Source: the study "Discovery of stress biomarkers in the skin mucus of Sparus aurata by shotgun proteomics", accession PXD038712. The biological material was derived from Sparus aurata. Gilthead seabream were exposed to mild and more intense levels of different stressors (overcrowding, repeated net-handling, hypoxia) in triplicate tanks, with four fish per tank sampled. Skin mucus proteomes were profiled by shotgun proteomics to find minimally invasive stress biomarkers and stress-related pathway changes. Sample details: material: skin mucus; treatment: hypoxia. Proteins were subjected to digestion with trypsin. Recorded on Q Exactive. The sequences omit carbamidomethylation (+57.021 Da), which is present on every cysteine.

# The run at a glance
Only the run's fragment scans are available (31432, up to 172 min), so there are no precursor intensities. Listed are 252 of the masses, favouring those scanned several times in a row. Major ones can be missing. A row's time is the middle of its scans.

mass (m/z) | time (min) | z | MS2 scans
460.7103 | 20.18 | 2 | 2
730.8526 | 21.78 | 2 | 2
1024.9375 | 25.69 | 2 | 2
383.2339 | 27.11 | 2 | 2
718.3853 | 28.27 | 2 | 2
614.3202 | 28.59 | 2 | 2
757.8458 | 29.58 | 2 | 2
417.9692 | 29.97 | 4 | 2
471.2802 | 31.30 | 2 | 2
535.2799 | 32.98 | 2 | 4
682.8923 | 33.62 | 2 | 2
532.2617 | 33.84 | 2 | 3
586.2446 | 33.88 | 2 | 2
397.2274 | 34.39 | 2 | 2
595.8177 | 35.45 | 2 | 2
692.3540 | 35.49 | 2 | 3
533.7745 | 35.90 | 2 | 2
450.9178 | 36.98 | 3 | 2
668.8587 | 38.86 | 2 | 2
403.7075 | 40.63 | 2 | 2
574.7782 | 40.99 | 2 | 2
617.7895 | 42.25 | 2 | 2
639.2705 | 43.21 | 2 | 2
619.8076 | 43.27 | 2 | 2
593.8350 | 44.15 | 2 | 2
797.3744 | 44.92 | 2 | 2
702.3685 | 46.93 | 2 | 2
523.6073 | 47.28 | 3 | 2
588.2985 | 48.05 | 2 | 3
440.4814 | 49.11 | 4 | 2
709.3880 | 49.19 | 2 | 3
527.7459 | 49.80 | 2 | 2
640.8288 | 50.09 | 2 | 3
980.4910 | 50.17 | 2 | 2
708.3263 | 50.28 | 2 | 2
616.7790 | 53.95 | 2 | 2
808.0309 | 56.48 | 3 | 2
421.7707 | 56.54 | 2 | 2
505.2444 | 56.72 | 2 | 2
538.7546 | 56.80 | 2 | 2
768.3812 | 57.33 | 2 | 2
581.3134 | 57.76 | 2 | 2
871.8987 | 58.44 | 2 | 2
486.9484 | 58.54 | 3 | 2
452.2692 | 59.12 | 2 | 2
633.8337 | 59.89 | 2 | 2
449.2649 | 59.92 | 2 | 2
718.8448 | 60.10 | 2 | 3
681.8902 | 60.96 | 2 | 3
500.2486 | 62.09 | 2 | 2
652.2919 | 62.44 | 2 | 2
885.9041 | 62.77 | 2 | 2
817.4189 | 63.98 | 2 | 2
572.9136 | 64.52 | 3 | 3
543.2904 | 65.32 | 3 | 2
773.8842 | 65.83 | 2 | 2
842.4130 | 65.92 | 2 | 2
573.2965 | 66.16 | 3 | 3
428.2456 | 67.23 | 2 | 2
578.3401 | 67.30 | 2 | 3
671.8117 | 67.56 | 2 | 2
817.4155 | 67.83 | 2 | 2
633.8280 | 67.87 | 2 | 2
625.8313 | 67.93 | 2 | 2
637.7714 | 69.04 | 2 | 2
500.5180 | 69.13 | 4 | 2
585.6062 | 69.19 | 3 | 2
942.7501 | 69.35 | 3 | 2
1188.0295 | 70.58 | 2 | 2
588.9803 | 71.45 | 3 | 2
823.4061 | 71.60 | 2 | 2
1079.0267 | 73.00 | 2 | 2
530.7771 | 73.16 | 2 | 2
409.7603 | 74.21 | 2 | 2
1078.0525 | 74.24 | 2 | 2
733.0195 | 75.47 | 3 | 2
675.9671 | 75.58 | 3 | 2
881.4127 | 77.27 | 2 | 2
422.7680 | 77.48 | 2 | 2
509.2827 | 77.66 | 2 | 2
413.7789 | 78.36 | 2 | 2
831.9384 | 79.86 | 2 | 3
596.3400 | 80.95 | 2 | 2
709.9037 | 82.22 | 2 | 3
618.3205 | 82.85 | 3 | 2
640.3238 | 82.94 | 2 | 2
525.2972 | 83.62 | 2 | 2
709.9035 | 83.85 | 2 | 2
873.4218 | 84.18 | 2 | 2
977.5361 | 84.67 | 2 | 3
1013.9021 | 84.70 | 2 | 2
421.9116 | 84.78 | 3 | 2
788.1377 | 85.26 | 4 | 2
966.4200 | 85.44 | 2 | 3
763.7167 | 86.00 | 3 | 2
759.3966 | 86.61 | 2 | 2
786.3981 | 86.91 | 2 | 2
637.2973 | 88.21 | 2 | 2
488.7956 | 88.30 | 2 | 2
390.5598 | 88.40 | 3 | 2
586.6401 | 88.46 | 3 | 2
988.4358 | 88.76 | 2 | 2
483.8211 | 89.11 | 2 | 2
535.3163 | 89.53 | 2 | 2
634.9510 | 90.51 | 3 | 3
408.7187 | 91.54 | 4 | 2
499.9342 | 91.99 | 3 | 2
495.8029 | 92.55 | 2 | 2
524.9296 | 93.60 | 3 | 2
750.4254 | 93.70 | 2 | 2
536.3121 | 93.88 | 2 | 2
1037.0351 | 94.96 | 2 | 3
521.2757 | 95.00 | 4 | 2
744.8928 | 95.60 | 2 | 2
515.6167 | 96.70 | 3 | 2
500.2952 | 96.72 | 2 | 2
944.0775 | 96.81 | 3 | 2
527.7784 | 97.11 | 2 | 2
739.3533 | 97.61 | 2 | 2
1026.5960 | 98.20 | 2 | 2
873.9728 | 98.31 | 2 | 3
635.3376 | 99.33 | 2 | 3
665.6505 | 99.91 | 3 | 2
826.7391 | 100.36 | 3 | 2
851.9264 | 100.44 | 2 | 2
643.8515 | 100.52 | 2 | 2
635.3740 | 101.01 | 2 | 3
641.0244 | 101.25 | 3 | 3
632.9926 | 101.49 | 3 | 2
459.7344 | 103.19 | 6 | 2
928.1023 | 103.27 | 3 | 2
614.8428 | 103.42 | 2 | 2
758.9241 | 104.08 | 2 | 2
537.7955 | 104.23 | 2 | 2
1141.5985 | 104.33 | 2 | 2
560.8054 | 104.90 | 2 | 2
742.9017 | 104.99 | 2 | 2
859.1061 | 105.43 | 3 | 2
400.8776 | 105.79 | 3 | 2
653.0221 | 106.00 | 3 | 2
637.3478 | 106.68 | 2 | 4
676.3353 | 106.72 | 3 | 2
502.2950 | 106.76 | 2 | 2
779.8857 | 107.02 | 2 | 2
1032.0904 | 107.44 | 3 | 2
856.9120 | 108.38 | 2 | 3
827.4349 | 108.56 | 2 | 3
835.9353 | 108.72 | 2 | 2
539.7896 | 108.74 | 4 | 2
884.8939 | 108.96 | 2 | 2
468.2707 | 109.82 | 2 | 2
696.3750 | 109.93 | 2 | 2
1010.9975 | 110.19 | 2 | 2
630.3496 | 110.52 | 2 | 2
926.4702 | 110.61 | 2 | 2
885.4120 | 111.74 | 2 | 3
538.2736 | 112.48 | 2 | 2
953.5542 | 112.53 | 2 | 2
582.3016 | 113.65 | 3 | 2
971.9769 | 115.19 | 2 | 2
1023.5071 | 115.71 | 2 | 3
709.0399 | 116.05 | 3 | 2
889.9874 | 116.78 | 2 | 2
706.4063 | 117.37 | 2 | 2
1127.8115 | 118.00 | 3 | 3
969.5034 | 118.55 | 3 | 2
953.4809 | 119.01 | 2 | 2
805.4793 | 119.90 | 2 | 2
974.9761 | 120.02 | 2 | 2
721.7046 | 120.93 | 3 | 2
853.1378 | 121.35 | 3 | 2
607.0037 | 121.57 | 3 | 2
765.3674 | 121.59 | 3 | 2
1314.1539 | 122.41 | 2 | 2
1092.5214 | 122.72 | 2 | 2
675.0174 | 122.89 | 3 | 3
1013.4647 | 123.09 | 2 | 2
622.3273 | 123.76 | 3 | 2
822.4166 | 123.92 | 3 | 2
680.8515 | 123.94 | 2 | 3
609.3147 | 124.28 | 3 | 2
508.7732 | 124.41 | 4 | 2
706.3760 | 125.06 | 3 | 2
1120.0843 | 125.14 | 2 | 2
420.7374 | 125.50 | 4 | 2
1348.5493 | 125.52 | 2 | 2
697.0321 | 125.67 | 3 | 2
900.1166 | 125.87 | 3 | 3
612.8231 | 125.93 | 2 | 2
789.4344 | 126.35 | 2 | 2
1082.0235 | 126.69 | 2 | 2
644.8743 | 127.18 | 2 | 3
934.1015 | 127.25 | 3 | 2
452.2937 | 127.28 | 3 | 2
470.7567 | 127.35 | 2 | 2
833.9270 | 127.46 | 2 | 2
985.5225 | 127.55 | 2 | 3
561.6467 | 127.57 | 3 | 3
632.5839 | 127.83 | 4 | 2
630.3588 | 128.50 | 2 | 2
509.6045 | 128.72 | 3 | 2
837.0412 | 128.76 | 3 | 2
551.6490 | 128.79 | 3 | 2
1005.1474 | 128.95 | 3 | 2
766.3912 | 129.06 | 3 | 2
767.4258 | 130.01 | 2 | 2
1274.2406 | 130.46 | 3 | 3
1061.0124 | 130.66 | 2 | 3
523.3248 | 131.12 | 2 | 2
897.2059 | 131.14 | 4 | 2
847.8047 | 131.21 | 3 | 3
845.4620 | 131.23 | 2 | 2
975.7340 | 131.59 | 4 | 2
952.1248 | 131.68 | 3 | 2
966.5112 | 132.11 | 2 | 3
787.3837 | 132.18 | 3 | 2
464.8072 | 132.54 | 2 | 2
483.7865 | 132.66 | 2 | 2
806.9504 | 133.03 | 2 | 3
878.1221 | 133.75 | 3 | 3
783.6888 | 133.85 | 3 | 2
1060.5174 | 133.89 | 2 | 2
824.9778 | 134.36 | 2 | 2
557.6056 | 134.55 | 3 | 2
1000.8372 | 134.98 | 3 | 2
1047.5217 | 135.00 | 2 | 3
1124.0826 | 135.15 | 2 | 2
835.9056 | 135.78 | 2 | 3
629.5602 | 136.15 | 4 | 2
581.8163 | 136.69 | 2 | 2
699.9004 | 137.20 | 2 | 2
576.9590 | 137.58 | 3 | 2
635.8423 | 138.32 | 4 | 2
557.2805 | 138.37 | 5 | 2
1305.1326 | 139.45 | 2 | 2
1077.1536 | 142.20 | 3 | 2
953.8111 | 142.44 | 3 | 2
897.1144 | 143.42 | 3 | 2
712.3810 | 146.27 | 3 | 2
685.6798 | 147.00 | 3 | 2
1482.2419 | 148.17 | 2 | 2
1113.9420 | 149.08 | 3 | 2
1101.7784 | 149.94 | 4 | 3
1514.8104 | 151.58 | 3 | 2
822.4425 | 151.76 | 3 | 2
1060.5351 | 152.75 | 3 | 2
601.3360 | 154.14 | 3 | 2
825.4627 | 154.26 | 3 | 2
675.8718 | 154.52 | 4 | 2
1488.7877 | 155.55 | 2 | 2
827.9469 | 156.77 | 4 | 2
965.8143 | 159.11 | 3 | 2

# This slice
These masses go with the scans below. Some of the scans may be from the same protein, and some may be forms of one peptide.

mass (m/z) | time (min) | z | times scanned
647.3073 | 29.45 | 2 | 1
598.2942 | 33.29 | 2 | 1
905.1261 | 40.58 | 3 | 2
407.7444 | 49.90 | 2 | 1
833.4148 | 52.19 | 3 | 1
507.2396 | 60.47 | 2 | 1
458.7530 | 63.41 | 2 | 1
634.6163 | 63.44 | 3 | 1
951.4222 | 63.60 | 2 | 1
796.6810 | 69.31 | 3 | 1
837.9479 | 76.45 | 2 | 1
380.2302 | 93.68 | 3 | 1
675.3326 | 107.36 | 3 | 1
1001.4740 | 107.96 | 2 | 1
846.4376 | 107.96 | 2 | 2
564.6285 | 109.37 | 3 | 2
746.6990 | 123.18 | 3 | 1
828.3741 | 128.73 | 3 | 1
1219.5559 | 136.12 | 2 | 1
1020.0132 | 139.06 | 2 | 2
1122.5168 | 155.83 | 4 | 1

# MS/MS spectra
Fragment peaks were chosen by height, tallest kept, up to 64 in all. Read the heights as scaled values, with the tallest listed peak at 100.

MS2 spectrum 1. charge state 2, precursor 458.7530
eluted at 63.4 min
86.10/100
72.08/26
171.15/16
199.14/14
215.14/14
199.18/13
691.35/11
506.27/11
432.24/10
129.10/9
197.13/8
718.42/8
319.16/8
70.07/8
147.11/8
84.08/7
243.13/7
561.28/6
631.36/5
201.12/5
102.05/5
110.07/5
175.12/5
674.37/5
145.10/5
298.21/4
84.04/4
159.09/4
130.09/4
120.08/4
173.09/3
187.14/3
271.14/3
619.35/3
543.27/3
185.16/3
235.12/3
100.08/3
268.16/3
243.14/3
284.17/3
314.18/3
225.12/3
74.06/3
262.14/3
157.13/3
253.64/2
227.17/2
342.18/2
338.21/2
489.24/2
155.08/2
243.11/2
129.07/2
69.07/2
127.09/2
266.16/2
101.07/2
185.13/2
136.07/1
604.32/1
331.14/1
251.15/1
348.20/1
Best hit: ELLELGDK (0.99)
Source protein: Fumarylacetoacetate hydrolase domain containing 2A (FAHD2A, A0A671U587)
Marked peaks:
84.04  imm(E-H2O)
84.08  imm(K-NH3)
86.10  imm(L/I)
102.05  a1
129.10  y1-H2O
130.09  y1-NH3
147.11  y1
199.18  LL-CO internal
215.14  a2
225.12  b2-H2O
227.17  LL internal
243.13  b2
262.14  y2
319.16  y3
338.21  b3-H2O
432.24  y4
543.27  y5-H2O
561.28  y5
674.37  y6

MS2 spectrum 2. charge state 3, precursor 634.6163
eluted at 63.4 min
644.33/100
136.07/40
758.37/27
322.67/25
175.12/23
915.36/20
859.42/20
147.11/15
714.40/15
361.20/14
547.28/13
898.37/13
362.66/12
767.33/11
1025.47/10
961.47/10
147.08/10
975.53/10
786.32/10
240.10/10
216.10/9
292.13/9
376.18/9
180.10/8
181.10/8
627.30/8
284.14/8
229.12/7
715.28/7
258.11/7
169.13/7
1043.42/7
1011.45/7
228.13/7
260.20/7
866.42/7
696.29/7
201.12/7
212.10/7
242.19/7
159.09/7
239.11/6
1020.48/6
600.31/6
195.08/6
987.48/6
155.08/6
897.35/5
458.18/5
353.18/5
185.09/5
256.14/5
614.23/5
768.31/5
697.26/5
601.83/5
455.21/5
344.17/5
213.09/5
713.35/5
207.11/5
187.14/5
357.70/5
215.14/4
Best hit: AGSCTHTAEQTNPWWR (0.99)
Source protein: F-lectin (A0A190KRF1)
Marked peaks:
159.09  imm(W)
175.12  y1
212.10  NP internal
216.10  b3
239.11  TH internal
240.10  EQ-H2O internal
256.14  PW-CO internal
258.11  EQ internal
284.14  PW internal
322.67  y4^2
344.17  y2-NH3
361.20  y2
458.18  b9^2
547.28  y3
614.23  b6
627.30  y4-NH3
644.33  y4
697.26  b7-H2O
715.28  b7
758.37  y5
768.31  b8-H2O
786.32  b8
859.42  y6
897.35  b9-H2O
915.36  b9
987.48  y7
1043.42  b10

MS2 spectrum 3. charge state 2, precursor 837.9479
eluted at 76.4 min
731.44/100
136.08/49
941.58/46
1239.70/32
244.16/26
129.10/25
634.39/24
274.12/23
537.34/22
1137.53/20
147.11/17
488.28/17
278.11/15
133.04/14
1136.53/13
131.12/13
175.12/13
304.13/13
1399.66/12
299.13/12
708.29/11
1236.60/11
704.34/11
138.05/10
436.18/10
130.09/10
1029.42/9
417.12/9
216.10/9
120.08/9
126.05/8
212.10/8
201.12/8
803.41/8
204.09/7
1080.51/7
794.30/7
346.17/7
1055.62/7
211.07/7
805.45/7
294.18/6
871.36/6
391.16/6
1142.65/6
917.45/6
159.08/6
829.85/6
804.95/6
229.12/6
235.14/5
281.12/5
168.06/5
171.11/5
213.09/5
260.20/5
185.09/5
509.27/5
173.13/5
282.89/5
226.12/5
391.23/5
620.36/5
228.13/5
Best hit: ASYNPSNPLPPPPVPK (0.99)
Source protein: phosphoinositide 5-phosphatase (OCRL, A0A671WFF7)
Marked peaks:
129.10  y1-H2O
130.09  y1-NH3
136.08  imm(Y)
147.11  y1
159.08  b2
185.09  PS internal
212.10  NP internal
244.16  y2
278.11  YN internal
281.12  NPS-H2O internal
294.18  PPV internal
299.13  NPS internal
304.13  b3-H2O
391.23  PPPV internal
436.18  b4
488.28  PPPPV internal
509.27  PSNPL internal
537.34  y5
620.36  y12^2
634.39  y6
731.44  y7
941.58  y9
1055.62  y10
1142.65  y11
1239.70  y12

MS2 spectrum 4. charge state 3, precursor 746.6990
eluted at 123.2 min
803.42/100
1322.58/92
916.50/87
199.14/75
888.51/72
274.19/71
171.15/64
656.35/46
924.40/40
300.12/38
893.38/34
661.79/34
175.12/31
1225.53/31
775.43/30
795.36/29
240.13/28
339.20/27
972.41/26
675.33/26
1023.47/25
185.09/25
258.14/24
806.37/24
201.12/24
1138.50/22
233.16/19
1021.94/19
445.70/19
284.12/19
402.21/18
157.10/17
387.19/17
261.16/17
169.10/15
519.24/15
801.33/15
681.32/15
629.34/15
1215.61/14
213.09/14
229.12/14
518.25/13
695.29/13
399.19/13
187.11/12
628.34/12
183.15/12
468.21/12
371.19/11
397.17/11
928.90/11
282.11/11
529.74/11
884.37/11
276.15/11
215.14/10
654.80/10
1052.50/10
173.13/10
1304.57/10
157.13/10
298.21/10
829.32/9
Best hit: GRPITMFIPSDVENYEDVR (0.99)
Source protein: Echinoderm microtubule-associated protein-like 4 (LOC115597163, A0A671XS99)
Marked peaks:
157.10  PS-CO internal
175.12  y1
185.09  PS internal
201.12  VE-CO internal
215.14  IT internal
229.12  VE internal
233.16  FI-CO internal
261.16  FI internal
274.19  y2
282.11  PSD-H2O internal
300.12  PSD internal
399.19  PSDV internal
402.21  b7^2
518.25  y4
656.35  b6
661.79  y11^2
681.32  y5
775.43  a7
795.36  y6
803.42  b7
888.51  a8
916.50  b8
924.40  y7
1023.47  y8
1138.50  y9
1215.61  b11
1225.53  y10
1304.57  y11-H2O
1322.58  y11

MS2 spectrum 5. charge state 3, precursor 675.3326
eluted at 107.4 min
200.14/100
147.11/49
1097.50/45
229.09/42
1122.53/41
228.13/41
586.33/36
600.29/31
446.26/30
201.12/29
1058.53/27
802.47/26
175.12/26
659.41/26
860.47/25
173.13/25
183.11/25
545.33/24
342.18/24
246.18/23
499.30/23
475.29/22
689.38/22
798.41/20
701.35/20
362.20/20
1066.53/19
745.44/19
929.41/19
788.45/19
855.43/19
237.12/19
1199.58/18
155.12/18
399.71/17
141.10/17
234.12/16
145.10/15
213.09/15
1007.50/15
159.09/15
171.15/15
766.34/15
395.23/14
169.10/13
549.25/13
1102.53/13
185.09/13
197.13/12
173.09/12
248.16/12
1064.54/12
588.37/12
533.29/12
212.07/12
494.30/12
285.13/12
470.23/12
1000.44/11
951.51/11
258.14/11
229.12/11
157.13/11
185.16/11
Best hit: NNIQMQTQDYEALLNTK (0.99)
Source protein: Keratin 18a, tandem duplicate 1 (LOC115585319, A0A671U6B7) (or a close relative)
Marked peaks:
147.11  y1
173.09  y3-NH3^2
212.07  b2-NH3
229.09  b2
248.16  y2
342.18  b3
362.20  y3
470.23  b4
475.29  y4
588.37  y5
659.41  y6
788.45  y7
951.51  y8
1066.53  y9

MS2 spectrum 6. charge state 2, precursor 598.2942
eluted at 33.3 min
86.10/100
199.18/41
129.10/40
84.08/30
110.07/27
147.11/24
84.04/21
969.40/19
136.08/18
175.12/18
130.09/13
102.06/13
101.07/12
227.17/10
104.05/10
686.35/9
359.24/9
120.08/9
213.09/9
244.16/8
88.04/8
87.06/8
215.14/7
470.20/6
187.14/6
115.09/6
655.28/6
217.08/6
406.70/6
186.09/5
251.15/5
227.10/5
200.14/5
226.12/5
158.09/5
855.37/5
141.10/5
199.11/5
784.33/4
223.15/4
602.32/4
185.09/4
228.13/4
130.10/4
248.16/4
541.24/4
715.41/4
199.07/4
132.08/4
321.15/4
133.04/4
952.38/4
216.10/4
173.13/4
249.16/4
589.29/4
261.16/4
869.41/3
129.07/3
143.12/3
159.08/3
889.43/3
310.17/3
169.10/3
Best hit: LINAENACYK (0.99)
Source protein: RAP1 GTPase activating protein 2a (rap1gap2, A0A671WE17)
Marked peaks:
84.04  imm(E-H2O)
84.08  imm(K-NH3)
86.10  imm(L/I)
87.06  imm(N)
102.06  imm(E)
129.10  y1-H2O
130.09  y1-NH3
133.04  imm(C(cam))
136.08  imm(Y)
147.11  y1
158.09  NA-CO internal
186.09  NA internal
199.18  a2
200.14  IN-CO internal
227.17  b2
228.13  IN internal
310.17  y2
470.20  y3
541.24  y4
589.29  p-H2O^2
655.28  y5
784.33  y6
855.37  y7
952.38  y8-NH3
969.40  y8

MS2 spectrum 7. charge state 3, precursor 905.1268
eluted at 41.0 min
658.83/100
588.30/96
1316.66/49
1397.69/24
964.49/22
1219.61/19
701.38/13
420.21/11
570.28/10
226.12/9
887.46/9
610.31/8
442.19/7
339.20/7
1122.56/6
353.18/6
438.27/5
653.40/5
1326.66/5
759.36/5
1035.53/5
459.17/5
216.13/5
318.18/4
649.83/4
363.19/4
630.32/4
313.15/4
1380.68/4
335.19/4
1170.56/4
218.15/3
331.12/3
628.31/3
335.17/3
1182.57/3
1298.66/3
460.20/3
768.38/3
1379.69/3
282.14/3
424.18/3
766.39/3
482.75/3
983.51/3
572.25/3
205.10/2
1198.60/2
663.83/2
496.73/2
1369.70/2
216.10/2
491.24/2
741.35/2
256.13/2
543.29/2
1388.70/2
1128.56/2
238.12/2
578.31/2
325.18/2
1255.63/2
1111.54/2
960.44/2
Best hit: SKPQLVSQDSGAGAAPPSAPTSTTTSAAK (0.99)
Source protein: Coronin (CORO1B, A0A671W8P9)
Marked peaks:
216.10  SQ internal
216.13  b2
218.15  y2
226.12  PQ internal
238.12  PSA-H2O internal
256.13  PSA internal
282.14  PPS internal
331.12  SQD internal
339.20  PQL internal
353.18  APPS internal
438.27  PQLV internal
482.75  y10^2
578.31  y6
610.31  y13^2
628.31  b13^2
649.83  y14-H2O^2
653.40  b6
658.83  y14^2
663.83  b14^2
766.39  y8
964.49  y10
983.51  b9
1035.53  y11
1122.56  y12
1198.60  b12
1219.61  y13
1255.63  b13
1298.66  y14-H2O
1316.66  y14
1326.66  b14
1369.70  a15
1379.69  b15-H2O
1380.68  b15-H2O isotope
1397.69  b15

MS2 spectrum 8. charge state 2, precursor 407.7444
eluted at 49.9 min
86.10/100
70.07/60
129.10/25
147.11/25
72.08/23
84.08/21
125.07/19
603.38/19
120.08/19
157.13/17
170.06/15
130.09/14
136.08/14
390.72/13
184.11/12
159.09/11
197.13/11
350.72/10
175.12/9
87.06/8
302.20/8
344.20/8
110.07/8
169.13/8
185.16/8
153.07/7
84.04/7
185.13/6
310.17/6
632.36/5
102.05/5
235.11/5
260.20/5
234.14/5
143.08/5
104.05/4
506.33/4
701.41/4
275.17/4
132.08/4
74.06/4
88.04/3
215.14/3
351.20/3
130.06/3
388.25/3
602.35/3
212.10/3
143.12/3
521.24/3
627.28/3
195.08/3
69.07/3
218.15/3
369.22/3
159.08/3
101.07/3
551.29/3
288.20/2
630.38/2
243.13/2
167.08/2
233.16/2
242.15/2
Best hit: NPPVFLK (0.75)
Source protein: Fumarylacetoacetate hydrolase domain containing 2A (FAHD2A, A0A671U587), if the peptide is right
Marked peaks:
70.07  imm(P)
72.08  imm(V)
84.08  imm(K-NH3)
86.10  imm(L/I)
87.06  a1
120.08  imm(F)
129.10  y1-H2O
130.09  y1-NH3
147.11  y1
169.13  PV-CO internal
184.11  a2
195.08  b2-NH3
197.13  PV internal
212.10  b2
260.20  y2
302.20  y5^2
344.20  PVF internal
350.72  y6^2
506.33  y4
603.38  y5

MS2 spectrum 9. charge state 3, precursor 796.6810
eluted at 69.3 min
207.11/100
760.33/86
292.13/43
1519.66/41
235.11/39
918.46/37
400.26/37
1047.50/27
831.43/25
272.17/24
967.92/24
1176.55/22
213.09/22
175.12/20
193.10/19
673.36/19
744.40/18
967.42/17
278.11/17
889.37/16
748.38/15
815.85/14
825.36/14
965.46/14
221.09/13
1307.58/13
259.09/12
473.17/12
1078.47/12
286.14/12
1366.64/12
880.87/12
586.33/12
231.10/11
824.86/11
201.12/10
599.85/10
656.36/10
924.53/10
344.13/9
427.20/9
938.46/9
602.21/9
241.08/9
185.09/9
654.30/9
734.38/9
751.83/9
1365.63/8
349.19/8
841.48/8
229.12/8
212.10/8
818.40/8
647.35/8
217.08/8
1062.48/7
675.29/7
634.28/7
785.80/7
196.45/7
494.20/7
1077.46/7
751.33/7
Best hit: SFGYGVEEPDMEESSASADKPR (0.99)
Source protein: Ras-related GTP-binding protein (rragcb, A0A671U600)
Marked peaks:
175.12  y1
185.09  PD-CO internal
193.10  GY-CO internal
201.12  VE-CO internal
207.11  a2
213.09  PD internal
217.08  ES internal
221.09  GY internal
229.12  VE internal
231.10  EE-CO internal
235.11  b2
241.08  EE-H2O internal
259.09  EE internal
272.17  y2
278.11  GYG internal
286.14  GVE internal
292.13  b3
344.13  PDM internal
400.26  y3
473.17  EPDM internal
494.20  b5-H2O
586.33  y5
602.21  PDMEE internal
654.30  y12^2
673.36  y6
744.40  y7
751.33  y14-H2O^2
751.83  y14-H2O^2 isotope
760.33  y14^2
815.85  y15-H2O^2
824.86  y15^2
825.36  y15^2 isotope
831.43  y8
889.37  y16^2
918.46  y9
967.42  y18^2
967.92  y18^2 isotope
1047.50  y10
1077.46  y20^2
1176.55  y11
1307.58  y12
1519.66  y14

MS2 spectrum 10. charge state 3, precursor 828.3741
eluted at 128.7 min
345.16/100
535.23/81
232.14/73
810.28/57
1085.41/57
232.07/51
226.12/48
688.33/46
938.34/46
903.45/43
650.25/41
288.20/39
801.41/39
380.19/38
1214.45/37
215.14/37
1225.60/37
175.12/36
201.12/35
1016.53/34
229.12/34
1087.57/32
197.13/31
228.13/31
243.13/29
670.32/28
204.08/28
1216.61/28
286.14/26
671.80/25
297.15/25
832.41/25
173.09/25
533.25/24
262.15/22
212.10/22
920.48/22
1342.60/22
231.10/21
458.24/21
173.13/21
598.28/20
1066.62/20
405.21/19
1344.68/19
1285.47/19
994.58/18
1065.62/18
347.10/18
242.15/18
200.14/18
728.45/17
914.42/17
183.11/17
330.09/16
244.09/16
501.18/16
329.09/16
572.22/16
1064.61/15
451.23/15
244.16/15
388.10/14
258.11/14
Best hit: CALITEIPAGATAEFQCN[Deamidated]GMDGR (0.99)
Source protein: F-lectin (A0A190KRF1)
Marked peaks:
173.09  AT internal
175.12  y1
197.13  IT-H2O internal
204.08  a2
215.14  IT internal
226.12  PAG internal
231.10  y4-NH3^2
232.07  b2
232.14  y2
243.13  EI internal
297.15  PAGA internal
345.16  b3
458.24  b4
535.23  y5
650.25  y6
670.32  b6-H2O
688.33  b6
801.41  b7
810.28  y7
938.34  y8
1085.41  y9
1214.45  y10

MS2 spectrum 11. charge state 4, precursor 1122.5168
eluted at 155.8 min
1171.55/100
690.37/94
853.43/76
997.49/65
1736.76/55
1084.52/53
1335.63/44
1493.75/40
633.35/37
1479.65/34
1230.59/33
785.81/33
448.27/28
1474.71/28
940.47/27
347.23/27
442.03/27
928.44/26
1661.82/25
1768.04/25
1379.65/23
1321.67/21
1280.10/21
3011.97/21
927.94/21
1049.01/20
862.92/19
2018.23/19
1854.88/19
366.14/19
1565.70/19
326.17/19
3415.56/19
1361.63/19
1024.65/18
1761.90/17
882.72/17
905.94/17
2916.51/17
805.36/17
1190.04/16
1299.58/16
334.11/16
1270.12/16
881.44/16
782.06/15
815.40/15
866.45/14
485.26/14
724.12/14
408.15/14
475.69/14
Best hit: unassigned

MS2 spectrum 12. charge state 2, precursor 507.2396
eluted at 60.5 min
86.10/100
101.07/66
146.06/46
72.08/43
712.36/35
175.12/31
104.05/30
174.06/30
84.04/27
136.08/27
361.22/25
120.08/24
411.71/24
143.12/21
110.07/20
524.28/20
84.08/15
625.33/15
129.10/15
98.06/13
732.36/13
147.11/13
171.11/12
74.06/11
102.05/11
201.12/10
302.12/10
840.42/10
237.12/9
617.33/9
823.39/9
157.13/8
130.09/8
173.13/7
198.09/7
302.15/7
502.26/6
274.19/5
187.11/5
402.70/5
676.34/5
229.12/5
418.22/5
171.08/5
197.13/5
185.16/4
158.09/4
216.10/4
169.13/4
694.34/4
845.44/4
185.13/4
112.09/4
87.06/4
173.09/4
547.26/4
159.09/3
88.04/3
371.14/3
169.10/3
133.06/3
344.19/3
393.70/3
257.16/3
Best hit: [Acetyl]-MQSTYSVR (0.99)
Source protein: Keratin 18a, tandem duplicate 1 (LOC115585319, A0A671U6B7) (or a close relative)
Marked peaks:
72.08  imm(V)
74.06  imm(T)
84.04  imm(Q-NH3)
101.07  imm(Q)
104.05  imm(M)
112.09  imm(R-NH3)
136.08  imm(Y)
146.06  a1
158.09  y1-NH3
169.10  SV-H2O internal
174.06  b1
175.12  y1
187.11  SV internal
198.09  QS-H2O internal
216.10  QS internal
257.16  y2-NH3
274.19  y2
302.12  b2
344.19  y3-NH3
361.22  y3
371.14  b3-H2O
411.71  y7-H2O^2
524.28  y4
625.33  y5
694.34  y6-H2O
712.36  y6
823.39  y7-NH3
840.42  y7

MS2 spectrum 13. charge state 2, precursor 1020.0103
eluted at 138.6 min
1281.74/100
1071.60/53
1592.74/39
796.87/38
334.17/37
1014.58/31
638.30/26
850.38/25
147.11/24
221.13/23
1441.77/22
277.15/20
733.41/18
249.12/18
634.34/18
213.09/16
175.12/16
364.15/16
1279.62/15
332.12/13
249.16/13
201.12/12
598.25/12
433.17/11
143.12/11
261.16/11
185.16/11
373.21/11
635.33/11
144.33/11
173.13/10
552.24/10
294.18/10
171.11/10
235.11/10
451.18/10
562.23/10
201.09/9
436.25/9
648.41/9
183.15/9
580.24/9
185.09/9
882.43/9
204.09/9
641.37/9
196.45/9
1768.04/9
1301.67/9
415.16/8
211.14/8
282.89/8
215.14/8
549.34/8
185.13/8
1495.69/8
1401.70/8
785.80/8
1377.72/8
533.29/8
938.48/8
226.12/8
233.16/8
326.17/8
Best hit: TFDSFCPLGPALVTTDAVK (0.99)
Source protein: Fumarylacetoacetate hydrolase domain containing 2A (FAHD2A, A0A671U587)
Marked peaks:
147.11  y1
221.13  a2
226.12  GPA internal
249.12  b2
364.15  b3
433.17  b4-H2O
436.25  PLGPA internal
451.18  b4
533.29  y5
549.34  PLGPAL internal
580.24  b5-H2O
598.25  b5
634.34  y6
641.37  y13^2
733.41  y7
1014.58  y10
1071.60  y11
1281.74  y13
1441.77  y14

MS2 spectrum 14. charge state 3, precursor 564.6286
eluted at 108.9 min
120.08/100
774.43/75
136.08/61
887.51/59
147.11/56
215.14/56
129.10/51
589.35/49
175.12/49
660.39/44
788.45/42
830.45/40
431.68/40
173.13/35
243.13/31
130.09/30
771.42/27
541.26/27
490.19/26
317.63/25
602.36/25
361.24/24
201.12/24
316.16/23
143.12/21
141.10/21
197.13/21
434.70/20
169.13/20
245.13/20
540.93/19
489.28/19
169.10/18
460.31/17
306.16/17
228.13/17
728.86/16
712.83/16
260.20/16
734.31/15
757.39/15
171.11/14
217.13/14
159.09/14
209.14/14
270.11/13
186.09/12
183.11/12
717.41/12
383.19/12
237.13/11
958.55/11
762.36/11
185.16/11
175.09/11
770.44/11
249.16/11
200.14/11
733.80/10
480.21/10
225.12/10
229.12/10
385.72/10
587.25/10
Best hit: MADTAPFAVQAEVTLK (0.99)
Source protein: carbonyl reductase (NADPH) (CBR1, A0A671WT62)
Marked peaks:
120.08  imm(F)
129.10  y1-H2O
130.09  y1-NH3
147.11  y1
175.09  a2
260.20  y2
316.16  APF internal
361.24  y3
385.72  y7-H2O^2
460.31  y4
490.19  b5
587.25  b6
589.35  y5
660.39  y6
734.31  b7
770.44  y7-H2O
771.42  y7-NH3
788.45  y7
887.51  y8
958.55  y9

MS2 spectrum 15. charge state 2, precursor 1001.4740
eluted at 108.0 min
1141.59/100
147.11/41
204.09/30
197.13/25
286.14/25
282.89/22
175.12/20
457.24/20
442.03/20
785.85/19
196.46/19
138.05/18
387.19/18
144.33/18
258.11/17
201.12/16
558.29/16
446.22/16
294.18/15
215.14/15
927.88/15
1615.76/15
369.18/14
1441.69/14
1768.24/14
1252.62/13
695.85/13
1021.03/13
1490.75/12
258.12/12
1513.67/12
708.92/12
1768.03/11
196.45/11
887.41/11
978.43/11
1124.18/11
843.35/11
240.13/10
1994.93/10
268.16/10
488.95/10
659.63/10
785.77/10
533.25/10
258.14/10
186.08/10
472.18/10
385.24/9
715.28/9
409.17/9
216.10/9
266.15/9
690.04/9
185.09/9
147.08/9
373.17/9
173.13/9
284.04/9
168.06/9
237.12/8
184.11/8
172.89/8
Best hit: GDLTSSGDQPSTNLATYFK (0.90)
Source protein: Retinoblastoma-associated protein (rb1, A0A671W246)
Marked peaks:
147.11  y1
258.14  a3
286.14  b3
294.18  y2
369.18  b4-H2O
387.19  b4
457.24  y3
558.29  y4
715.28  b8-H2O
843.35  b9-H2O
1141.59  y10
1252.62  y11-NH3
1441.69  y13
1615.76  y15

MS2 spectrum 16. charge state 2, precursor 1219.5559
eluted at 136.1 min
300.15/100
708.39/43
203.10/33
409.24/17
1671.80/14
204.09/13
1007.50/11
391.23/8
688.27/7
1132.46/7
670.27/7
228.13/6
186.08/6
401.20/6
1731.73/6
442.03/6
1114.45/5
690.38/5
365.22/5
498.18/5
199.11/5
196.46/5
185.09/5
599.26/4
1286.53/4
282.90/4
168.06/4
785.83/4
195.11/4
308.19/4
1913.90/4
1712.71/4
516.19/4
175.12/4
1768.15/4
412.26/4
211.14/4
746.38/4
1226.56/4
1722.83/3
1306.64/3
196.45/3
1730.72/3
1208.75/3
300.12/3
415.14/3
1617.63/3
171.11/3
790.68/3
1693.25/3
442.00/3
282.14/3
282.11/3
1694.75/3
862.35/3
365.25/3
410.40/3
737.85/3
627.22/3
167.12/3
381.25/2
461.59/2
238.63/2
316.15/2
Best hit: DSLEPSDDTATPSDEGLPPLTPPS (0.90)
Source protein: Echinoderm microtubule-associated protein-like 4 (LOC115597163, A0A671XS99)
Marked peaks:
167.12  PP-CO internal
171.11  GL internal
185.09  y2-H2O
195.11  PP internal
199.11  TP internal
203.10  y2
211.14  LP internal
282.11  PSD-H2O internal
282.14  y3-H2O
300.12  PSD internal
300.15  y3
308.19  LPP internal
316.15  b3
365.22  GLPP internal
401.20  y4
409.24  PPLT internal
415.14  PSDD internal
516.19  PSDDT internal
599.26  PSDEGL internal
690.38  y7-H2O
708.39  y7
1114.45  b11-H2O
1132.46  b11
1306.64  y13
1617.63  b16
1712.71  b17-H2O
1730.72  b17
1731.73  b17 isotope

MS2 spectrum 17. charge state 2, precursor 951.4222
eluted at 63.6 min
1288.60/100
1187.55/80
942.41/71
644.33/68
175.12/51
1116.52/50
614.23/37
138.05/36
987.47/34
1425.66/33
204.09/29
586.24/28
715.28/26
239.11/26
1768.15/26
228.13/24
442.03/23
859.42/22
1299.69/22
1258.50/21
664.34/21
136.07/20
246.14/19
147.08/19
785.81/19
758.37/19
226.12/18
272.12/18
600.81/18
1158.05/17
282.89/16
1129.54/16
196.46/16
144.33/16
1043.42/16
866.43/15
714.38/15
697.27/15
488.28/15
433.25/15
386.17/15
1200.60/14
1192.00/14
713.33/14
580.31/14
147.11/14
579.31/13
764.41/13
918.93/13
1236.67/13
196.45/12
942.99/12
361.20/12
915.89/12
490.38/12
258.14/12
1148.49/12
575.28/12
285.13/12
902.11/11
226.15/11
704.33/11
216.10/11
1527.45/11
Same neutral mass as scan 2, in a different charge state and at about the same time. Recurring here: scan 2's b7, b10, y1, y2, y4, y5, y6 and y7.
Best hit: AGSCTHTAEQTNPWWR (0.99)
Source protein: F-lectin (A0A190KRF1)
Marked peaks:
175.12  y1
216.10  b3
239.11  TH internal
361.20  y2
586.24  a6
614.23  b6
644.33  y4
697.27  b7-H2O
704.33  y11-H2O^2
713.33  y11^2
715.28  b7
758.37  y5
859.42  y6
915.89  y15^2
942.41  p-H2O^2
987.47  y7
1043.42  b10
1116.52  y8
1187.55  y9
1258.50  b12
1288.60  y10
1425.66  y11

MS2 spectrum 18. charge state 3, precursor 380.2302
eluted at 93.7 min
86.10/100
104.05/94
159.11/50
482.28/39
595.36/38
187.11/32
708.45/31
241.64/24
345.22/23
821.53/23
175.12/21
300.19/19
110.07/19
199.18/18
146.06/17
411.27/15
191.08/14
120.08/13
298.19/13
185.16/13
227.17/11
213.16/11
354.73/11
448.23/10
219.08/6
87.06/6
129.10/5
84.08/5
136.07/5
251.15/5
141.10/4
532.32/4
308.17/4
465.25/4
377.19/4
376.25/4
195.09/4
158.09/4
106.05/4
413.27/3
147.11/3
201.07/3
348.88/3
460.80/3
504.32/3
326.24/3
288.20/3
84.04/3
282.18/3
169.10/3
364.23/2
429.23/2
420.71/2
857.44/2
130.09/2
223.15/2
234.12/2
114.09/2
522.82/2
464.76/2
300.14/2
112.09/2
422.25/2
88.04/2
Best hit: MSVLLLHGIR (0.99)
Source protein: Putative protein-lysine deacylase ABHD14B (ABHD14B, A0A671W9Q2)
Marked peaks:
86.10  imm(L/I)
104.05  imm(M)
110.07  imm(H)
112.09  imm(R-NH3)
158.09  y1-NH3
159.11  SV-CO internal
169.10  SV-H2O internal
175.12  y1
185.16  VL-CO internal
187.11  SV internal
191.08  a2
195.09  HG internal
199.18  LL-CO internal
201.07  b2-H2O
213.16  VL internal
219.08  b2
223.15  LH-CO internal
227.17  LL internal
241.64  y4^2
251.15  LH internal
282.18  SVL-H2O internal
288.20  y2
298.19  y5^2
300.14  b3-H2O
300.19  SVL internal
308.17  LHG internal
326.24  VLL internal
345.22  y3
354.73  y6^2
364.23  LLH internal
411.27  y7^2
413.27  SVLL internal
460.80  y8^2
465.25  y4-NH3
482.28  y4
504.32  y9^2
595.36  y5
708.45  y6
821.53  y7

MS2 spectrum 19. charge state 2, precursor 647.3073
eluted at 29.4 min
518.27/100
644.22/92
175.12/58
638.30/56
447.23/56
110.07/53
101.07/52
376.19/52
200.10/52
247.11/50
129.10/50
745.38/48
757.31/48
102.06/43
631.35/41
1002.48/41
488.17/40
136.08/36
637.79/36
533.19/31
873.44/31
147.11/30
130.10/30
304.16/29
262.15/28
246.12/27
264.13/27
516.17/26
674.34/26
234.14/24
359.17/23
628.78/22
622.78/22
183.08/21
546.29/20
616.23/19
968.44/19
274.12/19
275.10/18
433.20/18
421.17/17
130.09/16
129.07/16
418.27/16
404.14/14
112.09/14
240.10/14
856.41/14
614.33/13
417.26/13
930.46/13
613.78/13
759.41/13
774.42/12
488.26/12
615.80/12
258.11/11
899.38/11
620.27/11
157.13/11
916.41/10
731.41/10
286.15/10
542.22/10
Best hit: QYEQAQLEER (0.99)
Source protein: RanBP-type and C3HC4-type zinc finger-containing protein 1 (rbck1, A0A671WSP6)
Marked peaks:
101.07  a1
102.06  imm(E)
112.09  imm(R-NH3)
136.08  imm(Y)
175.12  y1
264.13  a2
274.12  b2-H2O
275.10  b2-NH3
286.15  y2-H2O
304.16  y2
404.14  b3-NH3
421.17  b3
433.20  y3
546.29  y4
620.27  b5
638.30  p-H2O^2
674.34  y5
745.38  y6
856.41  y7-NH3
873.44  y7
1002.48  y8

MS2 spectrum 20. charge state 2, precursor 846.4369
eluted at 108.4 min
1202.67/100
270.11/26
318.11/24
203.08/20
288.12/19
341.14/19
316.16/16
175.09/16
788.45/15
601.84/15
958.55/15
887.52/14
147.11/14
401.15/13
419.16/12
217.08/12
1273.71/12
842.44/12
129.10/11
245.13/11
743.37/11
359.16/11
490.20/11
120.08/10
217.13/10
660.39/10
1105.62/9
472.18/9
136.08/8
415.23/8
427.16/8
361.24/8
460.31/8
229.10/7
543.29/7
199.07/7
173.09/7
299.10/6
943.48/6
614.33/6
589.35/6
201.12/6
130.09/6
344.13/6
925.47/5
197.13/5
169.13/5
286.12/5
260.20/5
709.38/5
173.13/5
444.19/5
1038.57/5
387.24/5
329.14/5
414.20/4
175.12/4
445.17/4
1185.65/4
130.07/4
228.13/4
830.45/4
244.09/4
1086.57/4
Same neutral mass as scan 14, in a different charge state. The peaks in common include that scan's y2, y3, y4, y5, y6, y7, y8 and y9.
Best hit: MADTAPFAVQAEVTLK (0.99)
Source protein: carbonyl reductase (NADPH) (CBR1, A0A671WT62)
Marked peaks:
120.08  imm(F)
129.10  y1-H2O
130.09  y1-NH3
147.11  y1
173.09  TA internal
173.13  VT-CO internal
175.09  a2
199.07  DT-H2O internal
201.12  VT internal
203.08  b2
217.08  DT internal
217.13  PF-CO internal
228.13  VQ internal
245.13  PF internal
260.20  y2
270.11  ADT-H2O internal
288.12  ADT internal
316.16  APF internal
318.11  b3
329.14  QAE internal
359.16  ADTA internal
361.24  y3
401.15  b4-H2O
415.23  PFAV internal
419.16  b4
460.31  y4
472.18  b5-H2O
490.20  b5
543.29  PFAVQ internal
589.35  y5
601.84  y11^2
614.33  PFAVQA internal
660.39  y6
788.45  y7
887.52  y8
958.55  y9
1105.62  y10
1185.65  y11-NH3
1202.67  y11
1273.71  y12

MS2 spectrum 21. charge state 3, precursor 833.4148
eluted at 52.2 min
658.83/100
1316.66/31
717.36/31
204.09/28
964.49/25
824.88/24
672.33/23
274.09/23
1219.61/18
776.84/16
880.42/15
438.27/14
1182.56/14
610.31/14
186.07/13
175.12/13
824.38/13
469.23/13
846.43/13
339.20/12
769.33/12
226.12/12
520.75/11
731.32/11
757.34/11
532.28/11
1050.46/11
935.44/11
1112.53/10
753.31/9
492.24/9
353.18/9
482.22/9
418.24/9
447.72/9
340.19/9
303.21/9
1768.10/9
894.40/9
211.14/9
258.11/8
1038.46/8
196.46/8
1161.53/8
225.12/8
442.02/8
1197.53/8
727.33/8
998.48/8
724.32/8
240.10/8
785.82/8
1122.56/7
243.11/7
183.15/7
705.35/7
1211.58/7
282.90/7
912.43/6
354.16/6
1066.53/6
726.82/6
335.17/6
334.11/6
Against scan 7, this peptide measures about 215.14 Da lighter. Recurring here: scan 7's y10, y12, y13, y13^2, y14 and y14^2. Shifted by that mass: scan 7's b6 to 438.27 (b4 here), b15 to 1182.56 (b13 here).
Best hit: PQLVSQDSGAGAAPPSAPTSTTTSAAK (0.90)
Source protein: Coronin (CORO1B, A0A671W8P9)
Marked peaks:
226.12  b2
339.20  b3
340.19  y7^2
353.18  APPS internal
438.27  b4
610.31  y13^2
658.83  y14^2
912.43  b9
964.49  y10
1122.56  y12
1182.56  b13
1219.61  y13
1316.66  y14

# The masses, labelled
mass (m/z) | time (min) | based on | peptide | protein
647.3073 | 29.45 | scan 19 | QYEQAQLEER | rbck1
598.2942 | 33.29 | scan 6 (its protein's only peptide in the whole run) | LINAENACYK | rap1gap2 (rests on one peptide)
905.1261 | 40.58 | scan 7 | SKPQLVSQDSGAGAAPPSAPTSTTTSAAK | CORO1B
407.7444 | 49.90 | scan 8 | NPPVFLK (uncertain) | FAHD2A, if the peptide is right
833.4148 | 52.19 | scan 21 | PQLVSQDSGAGAAPPSAPTSTTTSAAK | CORO1B
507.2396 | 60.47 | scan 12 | [Acetyl]-MQSTYSVR | Keratin 18a, tandem duplicate 1 (A0A671U6B7) (or a close relative)
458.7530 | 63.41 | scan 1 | ELLELGDK | FAHD2A
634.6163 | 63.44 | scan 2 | AGSCTHTAEQTNPWWR | F-lectin (A0A190KRF1)
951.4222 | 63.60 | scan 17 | AGSCTHTAEQTNPWWR | F-lectin (A0A190KRF1)
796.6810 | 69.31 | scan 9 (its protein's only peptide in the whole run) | SFGYGVEEPDMEESSASADKPR | rragcb (rests on one peptide)
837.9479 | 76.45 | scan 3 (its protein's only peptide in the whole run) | ASYNPSNPLPPPPVPK | OCRL (rests on one peptide)
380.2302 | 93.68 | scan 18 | MSVLLLHGIR | ABHD14B
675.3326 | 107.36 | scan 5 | NNIQMQTQDYEALLNTK | Keratin 18a, tandem duplicate 1 (A0A671U6B7) (or a close relative)
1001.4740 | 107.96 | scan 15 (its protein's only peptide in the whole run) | GDLTSSGDQPSTNLATYFK | rb1 (rests on one peptide)
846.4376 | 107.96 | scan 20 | MADTAPFAVQAEVTLK | CBR1
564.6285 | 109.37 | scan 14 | MADTAPFAVQAEVTLK | CBR1
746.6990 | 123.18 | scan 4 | GRPITMFIPSDVENYEDVR | Echinoderm microtubule-associated protein-like 4 (A0A671XS99)
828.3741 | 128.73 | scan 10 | CALITEIPAGATAEFQCN[Deamidated]GMDGR | F-lectin (A0A190KRF1)
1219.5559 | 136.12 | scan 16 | DSLEPSDDTATPSDEGLPPLTPPS | Echinoderm microtubule-associated protein-like 4 (A0A671XS99)
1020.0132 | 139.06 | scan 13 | TFDSFCPLGPALVTTDAVK | FAHD2A
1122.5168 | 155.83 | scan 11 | not assigned | -

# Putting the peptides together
- Scans 1 and 13: 2 peptides of Fumarylacetoacetate hydrolase domain containing 2A (FAHD2A, A0A671U587). These scans cover residues 94-101 and 236-254 of its 340 residues. Scan 8 may belong here too.
- Scans 2, 10 and 17: 2 peptides of F-lectin (A0A190KRF1). These scans cover residues 58-73 and 264-286 of its 312 residues.
- Scans 4 and 16: 2 peptides of Echinoderm microtubule-associated protein-like 4 (LOC115597163, A0A671XS99). These scans cover residues 256-274 and 974-997 of its 997 residues.
- Scans 5 and 12: 2 peptides of Keratin 18a, tandem duplicate 1 (LOC115585319, A0A671U6B7). These scans cover residues 1-8 and 355-371 of its 427 residues.
- Scans 7 and 21: 2 peptides of Coronin (CORO1B, A0A671W8P9). These scans cover residues 410-438 of its 504 residues.